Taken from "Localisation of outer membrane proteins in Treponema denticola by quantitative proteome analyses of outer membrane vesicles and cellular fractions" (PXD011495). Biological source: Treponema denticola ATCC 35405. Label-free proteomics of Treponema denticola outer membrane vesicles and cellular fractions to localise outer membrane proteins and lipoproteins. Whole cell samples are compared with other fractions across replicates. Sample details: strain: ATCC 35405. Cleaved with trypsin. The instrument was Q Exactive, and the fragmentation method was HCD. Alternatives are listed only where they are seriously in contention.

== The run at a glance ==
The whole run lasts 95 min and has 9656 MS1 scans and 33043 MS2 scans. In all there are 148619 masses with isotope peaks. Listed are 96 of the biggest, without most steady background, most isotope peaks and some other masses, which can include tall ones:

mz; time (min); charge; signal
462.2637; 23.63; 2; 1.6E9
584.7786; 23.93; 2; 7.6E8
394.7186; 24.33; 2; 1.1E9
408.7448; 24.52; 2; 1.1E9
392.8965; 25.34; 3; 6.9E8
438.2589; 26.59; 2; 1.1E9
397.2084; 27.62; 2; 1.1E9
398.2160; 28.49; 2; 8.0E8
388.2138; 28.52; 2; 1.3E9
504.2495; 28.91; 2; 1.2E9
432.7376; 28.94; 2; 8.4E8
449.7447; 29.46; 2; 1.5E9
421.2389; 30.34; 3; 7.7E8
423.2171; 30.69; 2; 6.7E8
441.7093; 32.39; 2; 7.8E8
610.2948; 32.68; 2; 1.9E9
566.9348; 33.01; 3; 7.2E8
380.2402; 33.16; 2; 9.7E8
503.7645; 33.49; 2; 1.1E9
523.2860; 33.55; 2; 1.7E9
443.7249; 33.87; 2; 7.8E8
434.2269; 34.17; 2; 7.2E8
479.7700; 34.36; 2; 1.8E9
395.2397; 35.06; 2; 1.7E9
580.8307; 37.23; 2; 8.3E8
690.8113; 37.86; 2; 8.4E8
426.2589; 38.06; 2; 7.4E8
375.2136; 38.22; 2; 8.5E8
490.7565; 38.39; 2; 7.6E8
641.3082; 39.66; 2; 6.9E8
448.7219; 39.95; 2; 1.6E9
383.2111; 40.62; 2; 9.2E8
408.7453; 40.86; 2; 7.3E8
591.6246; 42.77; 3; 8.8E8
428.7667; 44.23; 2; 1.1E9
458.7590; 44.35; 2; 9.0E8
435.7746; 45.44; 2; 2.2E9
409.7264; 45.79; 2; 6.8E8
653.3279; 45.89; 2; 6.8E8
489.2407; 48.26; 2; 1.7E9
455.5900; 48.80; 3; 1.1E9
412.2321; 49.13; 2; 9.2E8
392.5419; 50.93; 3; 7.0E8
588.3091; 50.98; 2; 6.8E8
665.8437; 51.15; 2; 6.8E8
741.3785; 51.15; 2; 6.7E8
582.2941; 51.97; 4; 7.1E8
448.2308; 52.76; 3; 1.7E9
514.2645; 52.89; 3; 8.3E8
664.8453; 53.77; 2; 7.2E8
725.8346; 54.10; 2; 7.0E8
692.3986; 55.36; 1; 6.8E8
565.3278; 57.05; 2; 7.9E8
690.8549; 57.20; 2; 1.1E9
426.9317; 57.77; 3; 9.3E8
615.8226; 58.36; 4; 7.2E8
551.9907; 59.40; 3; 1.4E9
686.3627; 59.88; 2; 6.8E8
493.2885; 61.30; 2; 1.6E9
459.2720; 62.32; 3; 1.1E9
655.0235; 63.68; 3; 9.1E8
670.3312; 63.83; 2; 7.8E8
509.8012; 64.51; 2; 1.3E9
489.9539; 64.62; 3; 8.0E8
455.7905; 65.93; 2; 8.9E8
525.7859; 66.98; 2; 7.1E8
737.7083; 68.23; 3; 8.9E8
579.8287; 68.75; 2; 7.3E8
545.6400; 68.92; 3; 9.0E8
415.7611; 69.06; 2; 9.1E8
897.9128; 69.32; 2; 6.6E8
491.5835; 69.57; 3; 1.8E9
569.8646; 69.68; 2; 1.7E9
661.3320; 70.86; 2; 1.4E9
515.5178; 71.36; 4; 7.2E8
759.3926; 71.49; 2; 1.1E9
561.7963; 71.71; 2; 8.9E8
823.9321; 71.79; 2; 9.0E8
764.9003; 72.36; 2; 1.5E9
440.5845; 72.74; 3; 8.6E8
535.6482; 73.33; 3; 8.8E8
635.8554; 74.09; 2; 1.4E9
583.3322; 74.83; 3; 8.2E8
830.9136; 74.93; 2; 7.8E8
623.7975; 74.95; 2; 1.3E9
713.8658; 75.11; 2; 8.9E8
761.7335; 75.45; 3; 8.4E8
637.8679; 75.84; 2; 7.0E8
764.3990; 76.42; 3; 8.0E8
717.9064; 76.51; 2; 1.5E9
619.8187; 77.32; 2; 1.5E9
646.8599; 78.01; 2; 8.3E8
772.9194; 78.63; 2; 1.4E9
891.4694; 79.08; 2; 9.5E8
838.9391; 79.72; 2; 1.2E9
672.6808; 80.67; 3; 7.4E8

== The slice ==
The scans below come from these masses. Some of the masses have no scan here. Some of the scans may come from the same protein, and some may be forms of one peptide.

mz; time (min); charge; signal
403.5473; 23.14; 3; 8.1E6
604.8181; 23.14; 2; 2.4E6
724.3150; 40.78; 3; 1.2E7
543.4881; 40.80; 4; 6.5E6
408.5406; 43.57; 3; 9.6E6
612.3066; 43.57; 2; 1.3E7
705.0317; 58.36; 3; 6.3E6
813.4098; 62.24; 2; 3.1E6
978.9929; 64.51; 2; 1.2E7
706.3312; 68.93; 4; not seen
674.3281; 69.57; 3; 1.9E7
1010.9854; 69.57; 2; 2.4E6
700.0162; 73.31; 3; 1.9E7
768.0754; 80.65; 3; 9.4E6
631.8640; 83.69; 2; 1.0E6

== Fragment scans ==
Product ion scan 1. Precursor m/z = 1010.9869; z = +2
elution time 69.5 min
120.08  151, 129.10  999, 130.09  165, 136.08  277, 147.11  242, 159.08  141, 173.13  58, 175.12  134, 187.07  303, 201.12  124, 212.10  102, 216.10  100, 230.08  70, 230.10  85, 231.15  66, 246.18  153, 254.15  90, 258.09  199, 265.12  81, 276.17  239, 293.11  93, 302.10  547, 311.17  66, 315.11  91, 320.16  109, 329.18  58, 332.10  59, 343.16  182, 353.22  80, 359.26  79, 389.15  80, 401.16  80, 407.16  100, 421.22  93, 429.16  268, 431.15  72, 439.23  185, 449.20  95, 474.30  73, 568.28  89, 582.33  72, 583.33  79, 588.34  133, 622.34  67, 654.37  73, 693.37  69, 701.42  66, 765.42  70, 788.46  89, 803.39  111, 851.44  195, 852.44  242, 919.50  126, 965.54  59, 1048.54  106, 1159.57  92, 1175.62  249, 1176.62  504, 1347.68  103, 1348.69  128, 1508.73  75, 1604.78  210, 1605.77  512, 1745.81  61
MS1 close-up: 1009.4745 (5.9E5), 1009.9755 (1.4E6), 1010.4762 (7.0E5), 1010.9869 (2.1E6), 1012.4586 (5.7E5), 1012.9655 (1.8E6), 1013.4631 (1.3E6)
Peak annotations: y1 +K 147.11 | y2 +V 246.18 | y3 +L 359.26 | y4 +D 474.30 | y5 +N 588.34 | y6 +I 701.42 | y7 +S 788.46 | y8 +M 919.50 | y9 +E 1048.54 | y14 1745.81 | b2 +FK 276.17 | b3 +Y 439.23 | b4 +E 568.28 | y1-H2O 129.10 | y1-NH3 130.09 | y10-NH3 1159.57 | b3-H2O 421.22 | internal IND 343.16 | internal YEN-H2O 389.15 | internal YEN 407.16 | immonium F 120.08 | immonium Y 136.08
Sequence: FKYENYQEMSINDLVK, 99%
Source protein: Uncharacterized protein (TDE_2288, Q73KD0)

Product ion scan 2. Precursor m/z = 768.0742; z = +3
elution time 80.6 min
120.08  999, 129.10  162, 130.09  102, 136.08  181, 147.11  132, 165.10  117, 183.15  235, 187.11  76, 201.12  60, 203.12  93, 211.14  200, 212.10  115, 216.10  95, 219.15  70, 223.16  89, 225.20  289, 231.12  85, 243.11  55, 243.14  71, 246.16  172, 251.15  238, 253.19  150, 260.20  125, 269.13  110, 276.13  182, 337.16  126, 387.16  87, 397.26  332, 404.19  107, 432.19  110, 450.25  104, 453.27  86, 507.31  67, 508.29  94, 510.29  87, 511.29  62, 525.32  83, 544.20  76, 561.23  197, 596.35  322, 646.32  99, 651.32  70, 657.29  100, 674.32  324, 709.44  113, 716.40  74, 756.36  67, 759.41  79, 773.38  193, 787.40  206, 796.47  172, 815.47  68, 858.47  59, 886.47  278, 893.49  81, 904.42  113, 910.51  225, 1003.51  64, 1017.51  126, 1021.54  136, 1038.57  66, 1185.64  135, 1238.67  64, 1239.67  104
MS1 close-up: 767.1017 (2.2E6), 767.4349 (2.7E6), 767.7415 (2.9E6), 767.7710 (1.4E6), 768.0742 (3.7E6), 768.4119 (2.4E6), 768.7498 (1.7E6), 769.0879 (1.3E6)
Peak annotations: y1 +K 147.11 | y2 +L 260.20 | y3 +H 397.26 | y4 +Q 525.32 | y5 +A 596.35 | y6 +I 709.44 | y7 +S 796.47 | y8 +N 910.51 | y9 +Q 1038.57 | y10 +F 1185.64 | b2 +LP 211.14 | b6 674.32 | b7 +L 787.40 | b8 +V 886.47 | b9 +M 1017.51 | y1-H2O 129.10 | y1-NH3 130.09 | y4-H2O 507.31 | y4-NH3 508.29 | y8-NH3 893.49 | y9-NH3 1021.54 | b6-NH3 657.29 | a2 183.15 | a6 646.32 | a7 759.41 | a8 858.47 | internal SI 201.12 | internal VM-CO 203.12 | internal PN 212.10 | internal HL-CO 223.16 | internal VM 231.12 | internal QN 243.11 | internal EL 243.14 | internal HL 251.15 | internal PNG 269.13 | internal FQ 276.13 | internal AQH 337.16 | internal PNGY 432.19 | internal IAQH 450.25 | internal PNGYE 561.23 | immonium F 120.08 | immonium Y 136.08
Sequence: LPNGYELVMVFQNSIAQHLK at M+1, 99%
Source protein: Uncharacterized protein (TDE_2288, Q73KD0)

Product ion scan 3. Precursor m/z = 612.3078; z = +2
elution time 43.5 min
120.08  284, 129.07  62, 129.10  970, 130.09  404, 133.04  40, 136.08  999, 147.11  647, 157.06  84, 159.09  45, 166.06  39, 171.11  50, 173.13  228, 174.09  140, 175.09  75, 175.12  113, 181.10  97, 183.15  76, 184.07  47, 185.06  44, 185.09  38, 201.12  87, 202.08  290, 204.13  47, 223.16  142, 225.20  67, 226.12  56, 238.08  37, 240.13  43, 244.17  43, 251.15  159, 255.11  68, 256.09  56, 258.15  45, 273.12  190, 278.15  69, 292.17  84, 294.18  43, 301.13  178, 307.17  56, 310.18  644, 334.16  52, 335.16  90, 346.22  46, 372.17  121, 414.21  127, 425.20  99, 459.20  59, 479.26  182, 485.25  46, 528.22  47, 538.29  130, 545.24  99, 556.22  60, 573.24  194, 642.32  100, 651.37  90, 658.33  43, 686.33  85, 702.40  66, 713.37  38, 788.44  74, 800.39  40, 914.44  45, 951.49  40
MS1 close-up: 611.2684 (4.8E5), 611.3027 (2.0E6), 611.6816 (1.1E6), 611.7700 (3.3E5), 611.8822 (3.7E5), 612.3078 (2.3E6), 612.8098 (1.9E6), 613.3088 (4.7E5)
Peak annotations: y1 +K 147.11 | y2 +Y 310.18 | y3 +D 425.20 | y4 +I 538.29 | y5 +I 651.37 | y6 +H 788.44 | y7 +Y 951.49 | b2 +NS 202.08 | b3 +A 273.12 | b5 +YH 573.24 | b6 +I 686.33 | b8 +ID 914.44 | y1-H2O 129.10 | y1-NH3 130.09 | y2-H2O 292.17 | b2-H2O 184.07 | b2-NH3 185.06 | b3-H2O 255.11 | b3-NH3 256.09 | b5-NH3 556.22 | b6-NH3(2+) 335.16 | a2 174.09 | a5 545.24 | a6 658.33 | internal HI-CO 223.16 | internal HI 251.15 | internal YH 301.13 | internal AYH 372.17 | internal YHI 414.21 | internal SAYH 459.20 | internal HIID 479.26 | internal AYHI 485.25 | immonium Y 136.08
Sequence: NSAYHIIDYK, 99%
Source protein: L-lactate dehydrogenase (ldh, P62056)

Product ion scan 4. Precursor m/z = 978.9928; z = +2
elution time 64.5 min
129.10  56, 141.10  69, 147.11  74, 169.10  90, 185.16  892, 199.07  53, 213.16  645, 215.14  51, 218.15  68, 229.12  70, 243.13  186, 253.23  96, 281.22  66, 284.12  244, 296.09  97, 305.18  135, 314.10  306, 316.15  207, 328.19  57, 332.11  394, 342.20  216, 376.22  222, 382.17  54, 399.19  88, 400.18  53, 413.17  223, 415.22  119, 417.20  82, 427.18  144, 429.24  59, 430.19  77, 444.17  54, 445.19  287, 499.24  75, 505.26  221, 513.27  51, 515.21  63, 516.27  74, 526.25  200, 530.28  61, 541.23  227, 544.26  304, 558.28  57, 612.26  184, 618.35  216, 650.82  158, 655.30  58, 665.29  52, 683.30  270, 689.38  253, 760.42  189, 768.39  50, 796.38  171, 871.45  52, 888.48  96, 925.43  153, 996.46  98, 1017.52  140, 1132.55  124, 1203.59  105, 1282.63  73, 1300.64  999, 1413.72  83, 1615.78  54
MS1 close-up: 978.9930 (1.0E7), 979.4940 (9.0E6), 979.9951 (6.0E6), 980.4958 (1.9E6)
Peak annotations: y1 +K 147.11 | y2 +A 218.15 | y3 +S 305.18 | y4 +A 376.22 | y5 +E 505.26 | y6 +L 618.35 | y7 +A 689.38 | y8 +A 760.42 | y9 +Q 888.48 | y10 +E 1017.52 | y11 +D 1132.55 | y12 +A 1203.59 | y13 +P 1300.64 | y13(2+) 650.82 | y14 +L 1413.72 | y16 +SD 1615.78 | b2 +VI 213.16 | b3 +E 342.20 | b4 +S 429.24 | b5 +D 544.26 | y1-H2O 129.10 | y9-NH3 871.45 | y13-H2O 1282.63 | b5-H2O 526.25 | a2 185.16 | a5 516.27 | internal PA-CO 141.10 | internal PA 169.10 | internal IE-CO 215.14 | internal DL 229.12 | internal IE 243.13 | internal PAD 284.12 | internal ESD-H2O 314.10 | internal SDL 316.15 | internal ESD 332.11 | internal PADE 413.17 | internal ADEQ 444.17 | internal IESD 445.19 | internal PADEQ 541.23
Sequence: VIESDLPADEQAALEASAK, 99%
Source protein: L-lactate dehydrogenase (ldh, P62056)

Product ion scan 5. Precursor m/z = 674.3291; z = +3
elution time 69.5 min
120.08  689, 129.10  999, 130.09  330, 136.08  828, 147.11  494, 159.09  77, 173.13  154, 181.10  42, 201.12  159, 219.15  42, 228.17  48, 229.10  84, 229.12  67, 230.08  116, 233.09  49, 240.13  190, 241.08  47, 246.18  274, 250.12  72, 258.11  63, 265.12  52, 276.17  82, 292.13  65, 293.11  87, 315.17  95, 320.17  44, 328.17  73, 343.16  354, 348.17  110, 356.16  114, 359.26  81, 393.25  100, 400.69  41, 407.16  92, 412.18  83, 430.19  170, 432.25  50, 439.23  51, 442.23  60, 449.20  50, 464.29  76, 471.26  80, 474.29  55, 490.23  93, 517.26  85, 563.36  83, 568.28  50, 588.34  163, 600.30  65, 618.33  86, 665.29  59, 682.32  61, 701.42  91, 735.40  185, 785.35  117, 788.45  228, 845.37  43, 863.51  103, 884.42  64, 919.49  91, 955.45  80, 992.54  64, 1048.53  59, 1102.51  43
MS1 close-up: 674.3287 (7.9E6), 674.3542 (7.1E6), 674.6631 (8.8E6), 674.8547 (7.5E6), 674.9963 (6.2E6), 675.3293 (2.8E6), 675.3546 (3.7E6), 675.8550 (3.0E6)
Same neutral mass as scan 1, in a different charge state and at about the same time. Recurring here: that scan's y2, y3, y4, y5, y6, y7, y8 and y9.
Peak annotations: y1 +K 147.11 | y2 +V 246.18 | y3 +L 359.26 | y4 +D 474.29 | y5 +N 588.34 | y6 +I 701.42 | y7 +S 788.45 | y8 +M 919.49 | y9 +E 1048.53 | b2 +FK 276.17 | b3 +Y 439.23 | b4 +E 568.28 | b5 +N 682.32 | b6 +Y 845.37 | y1-H2O 129.10 | y1-NH3 130.09 | y2-H2O 228.17 | b5-NH3 665.29 | internal SI-CO 173.13 | internal SI 201.12 | internal DL 229.12 | internal ND 230.08 | internal QE 258.11 | internal YE-CO 265.12 | internal YQ 292.13 | internal YE 293.11 | internal SIN 315.17 | internal IND 343.16 | internal YEN 407.16 | internal SIND 430.19 | internal NDLV 442.23 | immonium F 120.08 | immonium Y 136.08
Sequence: FKYENYQEMSINDLVK, 99%
Source protein: Uncharacterized protein (TDE_2288, Q73KD0)

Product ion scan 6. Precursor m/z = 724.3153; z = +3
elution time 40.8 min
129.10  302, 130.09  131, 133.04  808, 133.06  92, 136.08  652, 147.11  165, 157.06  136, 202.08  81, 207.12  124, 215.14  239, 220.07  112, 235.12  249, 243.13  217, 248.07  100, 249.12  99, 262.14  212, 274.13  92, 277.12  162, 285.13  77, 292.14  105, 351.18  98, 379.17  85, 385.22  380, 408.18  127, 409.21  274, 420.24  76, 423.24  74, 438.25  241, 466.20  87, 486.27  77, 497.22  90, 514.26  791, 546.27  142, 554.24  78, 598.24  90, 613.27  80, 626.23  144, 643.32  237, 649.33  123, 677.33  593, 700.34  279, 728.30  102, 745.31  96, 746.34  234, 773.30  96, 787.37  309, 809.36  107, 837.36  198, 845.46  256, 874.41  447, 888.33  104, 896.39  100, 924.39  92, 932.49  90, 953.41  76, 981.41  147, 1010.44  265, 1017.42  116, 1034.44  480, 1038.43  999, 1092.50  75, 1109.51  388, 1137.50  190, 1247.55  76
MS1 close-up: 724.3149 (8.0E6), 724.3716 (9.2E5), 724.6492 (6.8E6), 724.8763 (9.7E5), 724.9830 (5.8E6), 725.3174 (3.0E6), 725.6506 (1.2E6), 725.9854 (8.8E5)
Peak annotations: y1 +K 147.11 | y2 +D 262.14 | y3 +F 409.21 | y4 +H 546.27 | y5 +P 643.32 | y6 +G 700.34 | y7 +S 787.37 | y8 +S 874.41 | y9 +C(cam) 1034.44 | y12 +GGV 1247.55 | b3 +RID 385.22 | b4 +E 514.26 | b5 +Y 677.33 | b6 +C(cam) 837.36 | b7 +S 924.39 | b8 +G 981.41 | b9 +G 1038.43 | b10 +V 1137.50 | y1-H2O 129.10 | y1-NH3 130.09 | y9-NH3 1017.42 | b4-NH3(2+) 249.12 | a4 486.27 | a5 649.33 | a6 809.36 | a7 896.39 | a8 953.41 | a9 1010.44 | a10 1109.51 | internal SGG 202.08 | internal PH-CO 207.12 | internal C(cam)S-CO 220.07 | internal PH 235.12 | internal C(cam)S 248.07 | internal HF 285.13 | internal GPH 292.14 | internal SGPH 379.17 | internal PHFD 497.22 | immonium C(cam) 133.04 | immonium Y 136.08
Sequence: RIDEYC(cam)SGGVC(cam)SSGPHFDK, 99%
Source protein: L-lactate dehydrogenase (ldh, P62056)

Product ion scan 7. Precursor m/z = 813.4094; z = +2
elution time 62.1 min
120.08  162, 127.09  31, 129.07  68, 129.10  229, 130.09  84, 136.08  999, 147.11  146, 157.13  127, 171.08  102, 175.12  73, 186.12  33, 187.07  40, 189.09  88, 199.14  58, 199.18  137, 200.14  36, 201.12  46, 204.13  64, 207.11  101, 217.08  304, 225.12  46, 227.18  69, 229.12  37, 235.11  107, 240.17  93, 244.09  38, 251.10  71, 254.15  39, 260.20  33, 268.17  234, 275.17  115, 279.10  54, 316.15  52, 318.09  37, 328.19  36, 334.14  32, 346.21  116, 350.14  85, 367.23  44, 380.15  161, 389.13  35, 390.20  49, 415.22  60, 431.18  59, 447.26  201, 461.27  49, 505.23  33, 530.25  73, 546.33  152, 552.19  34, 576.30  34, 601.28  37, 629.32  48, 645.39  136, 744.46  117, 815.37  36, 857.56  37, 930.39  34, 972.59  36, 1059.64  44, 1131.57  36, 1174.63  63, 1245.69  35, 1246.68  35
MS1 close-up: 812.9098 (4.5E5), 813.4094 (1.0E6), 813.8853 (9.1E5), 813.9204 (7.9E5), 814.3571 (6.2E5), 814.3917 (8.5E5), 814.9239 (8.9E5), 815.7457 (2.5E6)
Peak annotations: y1 +K 147.11 | y3 +GA 275.17 | y4 +A 346.21 | y5 +T 447.26 | y6 +V 546.33 | y7 +V 645.39 | y8 +V 744.46 | y12 1174.63 | b2 +TD 217.08 | b3 +Y 380.15 | y1-H2O 129.10 | y1-NH3 130.09 | y2-H2O 200.14 | y2-NH3 201.12 | a2 189.09 | internal AG 129.07 | internal AD 187.07 | internal VV 199.14 | internal YA-CO 207.11 | internal DI 229.12 | internal YA 235.11 | internal DY-CO 251.10 | internal DY 279.10 | internal SDI 316.15 | internal DSD 318.09 | internal DIV 328.19 | internal DYA 350.14 | internal ADSD 389.13 | internal SDIV 415.22 | internal DSDI 431.18 | immonium Y 136.08
Sequence: TDYADSDIVVVTAGAK at M+1, 99%
Source protein: L-lactate dehydrogenase (ldh, P62056)

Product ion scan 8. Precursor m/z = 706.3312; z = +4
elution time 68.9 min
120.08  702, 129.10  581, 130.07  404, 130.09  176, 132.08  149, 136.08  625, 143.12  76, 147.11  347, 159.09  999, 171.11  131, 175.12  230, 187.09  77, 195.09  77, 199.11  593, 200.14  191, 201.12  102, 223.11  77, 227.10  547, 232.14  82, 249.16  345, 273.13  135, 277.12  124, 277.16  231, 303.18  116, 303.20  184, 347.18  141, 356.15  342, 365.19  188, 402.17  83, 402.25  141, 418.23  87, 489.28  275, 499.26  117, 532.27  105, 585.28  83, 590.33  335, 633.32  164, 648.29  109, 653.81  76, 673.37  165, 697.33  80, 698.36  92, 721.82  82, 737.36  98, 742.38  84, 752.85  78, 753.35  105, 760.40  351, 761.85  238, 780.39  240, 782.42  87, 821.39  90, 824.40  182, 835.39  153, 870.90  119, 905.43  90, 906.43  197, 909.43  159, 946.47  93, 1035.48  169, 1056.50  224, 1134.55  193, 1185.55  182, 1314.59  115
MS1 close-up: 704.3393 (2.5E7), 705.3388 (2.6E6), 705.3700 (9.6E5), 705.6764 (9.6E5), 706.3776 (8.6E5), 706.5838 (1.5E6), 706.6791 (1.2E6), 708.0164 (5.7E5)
Peak annotations: y1 +R 175.12 | y2 +G 232.14 | y3 +A 303.18 | y4 +V 402.25 | y5 +S 489.28 | y6 +T 590.33 | y7 +M(ox) 737.36 | y8 +S 824.40 | b3 +NIH 365.19 | b5 +GY 585.28 | b6 +I 698.36 | b9(2+) +LGE 499.26 | b12(2+) +HGD 653.81 | b13(2+) +S 697.33 | b14(2+) +E 761.85 | b15(2+) +F 835.39 | b16(2+) +A 870.90 | y7-CH4SO 673.37 | y8-CH4SO 760.40 | y9-CH4SO 946.47 | b3-H2O 347.18 | b14-H2O(2+) 752.85 | a2 200.14 | internal LG-CO 143.12 | internal LG 171.11 | internal HG 195.09 | internal YI-CO 249.16 | internal EF 277.12 | internal YI 277.16 | immonium F 120.08 | immonium Y 136.08 | immonium W 159.09 | b14-H2O(2+)+i 753.35
Sequence: NIHGYILGEHGDSEFAAWSM(ox)TSVAGR at M+1, 99%
Source protein: L-lactate dehydrogenase (ldh, P62056)

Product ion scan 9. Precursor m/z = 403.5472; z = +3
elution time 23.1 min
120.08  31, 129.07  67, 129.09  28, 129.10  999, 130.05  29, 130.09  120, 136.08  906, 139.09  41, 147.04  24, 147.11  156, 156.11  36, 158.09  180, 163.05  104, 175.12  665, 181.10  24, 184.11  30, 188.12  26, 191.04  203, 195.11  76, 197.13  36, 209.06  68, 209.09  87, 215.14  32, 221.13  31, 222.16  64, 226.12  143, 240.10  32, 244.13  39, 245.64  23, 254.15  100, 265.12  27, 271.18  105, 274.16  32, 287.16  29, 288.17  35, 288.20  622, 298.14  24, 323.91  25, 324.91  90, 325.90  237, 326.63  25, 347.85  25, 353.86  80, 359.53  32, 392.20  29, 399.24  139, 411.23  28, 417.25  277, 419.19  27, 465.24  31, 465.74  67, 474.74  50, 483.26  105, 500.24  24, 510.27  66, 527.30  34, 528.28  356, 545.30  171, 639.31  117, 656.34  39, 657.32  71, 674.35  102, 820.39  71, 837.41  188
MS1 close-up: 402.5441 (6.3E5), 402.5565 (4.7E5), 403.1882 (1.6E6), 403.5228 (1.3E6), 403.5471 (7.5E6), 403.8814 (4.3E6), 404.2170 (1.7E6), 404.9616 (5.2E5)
Peak annotations: y1 +R 175.12 | y2 +I 288.20 | y3 +E 417.25 | y4 +Q 545.30 | y5 +E 674.35 | y6 +Y 837.41 | y7(2+) +K 483.26 | b2 +DK 244.13 | y1-NH3 158.09 | y2-NH3 271.18 | y3-H2O 399.24 | y4-H2O 527.30 | y4-NH3 528.28 | y5-H2O 656.34 | y5-NH3 657.32 | y6-NH3 820.39 | y7-NH3(2+) 474.74 | b2-H2O 226.12 | immonium Y 136.08
Sequence: DKKYEQEIR, 98%
Source protein: Uncharacterized protein (TDE_2288, Q73KD0)

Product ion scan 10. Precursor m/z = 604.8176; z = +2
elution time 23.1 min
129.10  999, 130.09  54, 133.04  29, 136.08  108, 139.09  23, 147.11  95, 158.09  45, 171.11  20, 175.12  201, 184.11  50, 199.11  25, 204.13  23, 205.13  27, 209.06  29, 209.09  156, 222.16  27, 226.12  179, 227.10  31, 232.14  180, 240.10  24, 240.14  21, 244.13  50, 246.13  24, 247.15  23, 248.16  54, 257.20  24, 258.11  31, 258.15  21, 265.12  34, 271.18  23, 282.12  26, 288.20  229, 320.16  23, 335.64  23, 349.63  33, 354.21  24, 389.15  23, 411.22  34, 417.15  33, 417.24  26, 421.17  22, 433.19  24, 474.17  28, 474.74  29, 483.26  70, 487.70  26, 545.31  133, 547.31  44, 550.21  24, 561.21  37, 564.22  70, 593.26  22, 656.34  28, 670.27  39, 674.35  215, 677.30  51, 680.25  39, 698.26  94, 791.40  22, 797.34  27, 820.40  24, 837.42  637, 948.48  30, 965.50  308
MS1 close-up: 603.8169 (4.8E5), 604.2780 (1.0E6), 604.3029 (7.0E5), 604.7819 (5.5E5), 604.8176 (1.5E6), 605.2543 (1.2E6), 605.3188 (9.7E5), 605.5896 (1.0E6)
The same neutral mass as scan 9, in a different charge state and at about the same time. Shared peaks include scan 9's b2, y1, y2, y4, y5, y6 and y7(2+).
Peak annotations: y1 +R 175.12 | y2 +I 288.20 | y4 +QE 545.31 | y5 +E 674.35 | y6 +Y 837.42 | y7 +K 965.50 | y7(2+) 483.26 | y8(2+) +K 547.31 | b2 +DK 244.13 | y1-NH3 158.09 | y2-NH3 271.18 | y5-H2O 656.34 | y7-NH3 948.48 | y7-NH3(2+) 474.74 | b2-H2O 226.12 | b2-NH3 227.10 | b3-H2O 354.21 | internal EQ-H2O 240.10 | internal KK 257.20 | internal EQ 258.11 | internal YEQ 421.17 | immonium Y 136.08
Sequence: DKKYEQEIR, 99%
Source protein: Uncharacterized protein (TDE_2288, Q73KD0)

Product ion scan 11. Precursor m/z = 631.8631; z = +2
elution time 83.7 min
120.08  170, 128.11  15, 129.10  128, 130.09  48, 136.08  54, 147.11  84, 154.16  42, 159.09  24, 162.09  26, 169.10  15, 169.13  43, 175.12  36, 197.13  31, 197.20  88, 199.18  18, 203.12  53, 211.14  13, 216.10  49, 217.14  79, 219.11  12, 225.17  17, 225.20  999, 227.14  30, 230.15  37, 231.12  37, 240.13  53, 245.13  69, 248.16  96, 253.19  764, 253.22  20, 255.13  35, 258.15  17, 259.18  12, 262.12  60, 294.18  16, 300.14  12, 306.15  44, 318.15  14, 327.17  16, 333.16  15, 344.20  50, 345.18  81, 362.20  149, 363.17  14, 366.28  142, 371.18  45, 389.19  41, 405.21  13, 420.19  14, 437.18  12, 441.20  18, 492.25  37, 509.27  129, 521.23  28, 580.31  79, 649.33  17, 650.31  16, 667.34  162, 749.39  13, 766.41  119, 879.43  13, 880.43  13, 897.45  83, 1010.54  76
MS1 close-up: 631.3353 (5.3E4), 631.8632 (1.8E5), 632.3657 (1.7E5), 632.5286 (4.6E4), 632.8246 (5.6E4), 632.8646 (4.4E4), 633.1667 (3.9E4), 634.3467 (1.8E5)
Peak annotations: y1 +K 147.11 | y2 +T 248.16 | y3 +N 362.20 | y4 +F 509.27 | y5 +A 580.31 | y6 +S 667.34 | y7 +V 766.41 | y8 +M 897.45 | y9 +I 1010.54 | b2 +(+26)-IL 253.19 | b3 +I 366.28 | y1-H2O 129.10 | y1-NH3 130.09 | y2-H2O 230.15 | y3-H2O 344.20 | y3-NH3 345.18 | y4-NH3 492.25 | y6-H2O 649.33 | y6-NH3 650.31 | y7-NH3 749.39 | y8-H2O 879.43 | y8-NH3 880.43 | a2 225.20 | internal MV-CO 203.12 | internal NT 216.10 | internal IM-CO 217.14 | internal AF 219.11 | internal MV 231.12 | internal VSA-H2O 240.13 | internal IM 245.13 | internal VSA 258.15 | internal FN 262.12 | internal MVS-H2O 300.14 | internal SAF 306.15 | internal MVS 318.15 | internal AFN 333.16 | internal FNT 363.17 | internal MVSA 389.19 | internal VSAF 405.21 | internal SAFN 420.19 | immonium F 120.08
Sequence: (+26)-ILIMVSAFNTK, 90%
Source protein: Uncharacterized protein (TDE_2288, Q73KD0)

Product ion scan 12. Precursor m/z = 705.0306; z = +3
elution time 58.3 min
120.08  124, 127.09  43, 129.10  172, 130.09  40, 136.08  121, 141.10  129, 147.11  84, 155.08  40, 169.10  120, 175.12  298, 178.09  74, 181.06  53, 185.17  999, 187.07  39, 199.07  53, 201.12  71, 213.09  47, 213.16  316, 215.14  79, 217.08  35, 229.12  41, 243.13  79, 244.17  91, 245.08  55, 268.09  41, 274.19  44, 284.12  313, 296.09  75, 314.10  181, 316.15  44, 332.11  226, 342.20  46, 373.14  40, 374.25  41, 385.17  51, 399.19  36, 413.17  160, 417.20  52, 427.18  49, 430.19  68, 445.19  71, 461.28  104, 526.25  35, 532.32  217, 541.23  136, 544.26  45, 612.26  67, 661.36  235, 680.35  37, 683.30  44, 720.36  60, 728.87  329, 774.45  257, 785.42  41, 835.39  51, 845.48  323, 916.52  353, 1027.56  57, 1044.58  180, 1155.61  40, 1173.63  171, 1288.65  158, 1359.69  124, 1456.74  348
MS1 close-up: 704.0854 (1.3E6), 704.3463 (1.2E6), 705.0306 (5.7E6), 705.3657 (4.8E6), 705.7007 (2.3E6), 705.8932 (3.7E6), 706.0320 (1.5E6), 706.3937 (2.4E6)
Relative to scan 4, this peptide measures about 156.10 Da heavier. The peaks in common include that scan's b2, b3 and b5. Moved by the same mass: scan 4's y2 to 374.25 (y3 here), y3 to 461.28 (y4 here), y4 to 532.32 (y5 here), y5 to 661.36 (y6 here), y6 to 774.45 (y7 here).
Peak annotations: y1 +R 175.12 | y3 +AK 374.25 | y4 +S 461.28 | y5 +A 532.32 | y6 +E 661.36 | y7 +L 774.45 | y8 +A 845.48 | y9 +A 916.52 | y10 +Q 1044.58 | y11 +E 1173.63 | y12 +D 1288.65 | y13 +A 1359.69 | y13(2+) 680.35 | y14 +P 1456.74 | y14(2+) 728.87 | y15(2+) +L 785.42 | b2 +VI 213.16 | b3 +E 342.20 | b5 +SD 544.26 | y10-NH3 1027.56 | y11-H2O 1155.61 | y14-NH3(2+) 720.36 | b5-H2O 526.25 | a2 185.17 | internal PA-CO 141.10 | internal PA 169.10 | internal AD 187.07 | internal ES-H2O 199.07 | internal DL-CO 201.12 | internal IE-CO 215.14 | internal ES 217.08 | internal DL 229.12 | internal IE 243.13 | internal DE 245.08 | internal PAD 284.12 | internal ESD-H2O 314.10 | internal SDL 316.15 | internal ESD 332.11 | internal DEQ 373.14 | internal PADE 413.17 | internal IESD 445.19 | internal PADEQ 541.23 | internal PADEQA 612.26
Sequence: VIESDLPADEQAALEASAKR, 99%
Source protein: L-lactate dehydrogenase (ldh, P62056)

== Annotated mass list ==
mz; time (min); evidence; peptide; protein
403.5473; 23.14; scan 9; DKKYEQEIR; Uncharacterized protein (Q73KD0)
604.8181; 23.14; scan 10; DKKYEQEIR; Uncharacterized protein (Q73KD0)
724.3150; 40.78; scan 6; RIDEYC(cam)SGGVC(cam)SSGPHFDK; ldh
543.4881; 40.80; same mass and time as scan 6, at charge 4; RIDEYC(cam)SGGVC(cam)SSGPHFDK; ldh
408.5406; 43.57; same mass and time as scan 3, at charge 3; NSAYHIIDYK; ldh
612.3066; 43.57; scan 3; NSAYHIIDYK; ldh
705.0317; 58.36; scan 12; VIESDLPADEQAALEASAKR; ldh
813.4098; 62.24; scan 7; TDYADSDIVVVTAGAK at M+1; ldh
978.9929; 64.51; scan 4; VIESDLPADEQAALEASAK; ldh
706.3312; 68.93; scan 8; NIHGYILGEHGDSEFAAWSM(ox)TSVAGR at M+1; ldh
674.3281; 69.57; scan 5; FKYENYQEMSINDLVK; Uncharacterized protein (Q73KD0)
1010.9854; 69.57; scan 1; FKYENYQEMSINDLVK; Uncharacterized protein (Q73KD0)
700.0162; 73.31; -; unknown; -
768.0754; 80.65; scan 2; LPNGYELVMVFQNSIAQHLK at M+1; Uncharacterized protein (Q73KD0)
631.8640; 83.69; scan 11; (+26)-ILIMVSAFNTK; Uncharacterized protein (Q73KD0)

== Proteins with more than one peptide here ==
- Scans 1, 2, 5, 9, 10 and 11: 4 peptides of Uncharacterized protein (TDE_2288, Q73KD0). These scans cover residues 19-34, 70-78, 99-118 and 143-153 of its 160 residues.
- Scans 3, 4, 6, 7, 8 and 12: 6 peptides of L-lactate dehydrogenase (ldh, P62056). These scans cover residues 68-83, 168-212, 221-230 and 287-306 of its 315 residues.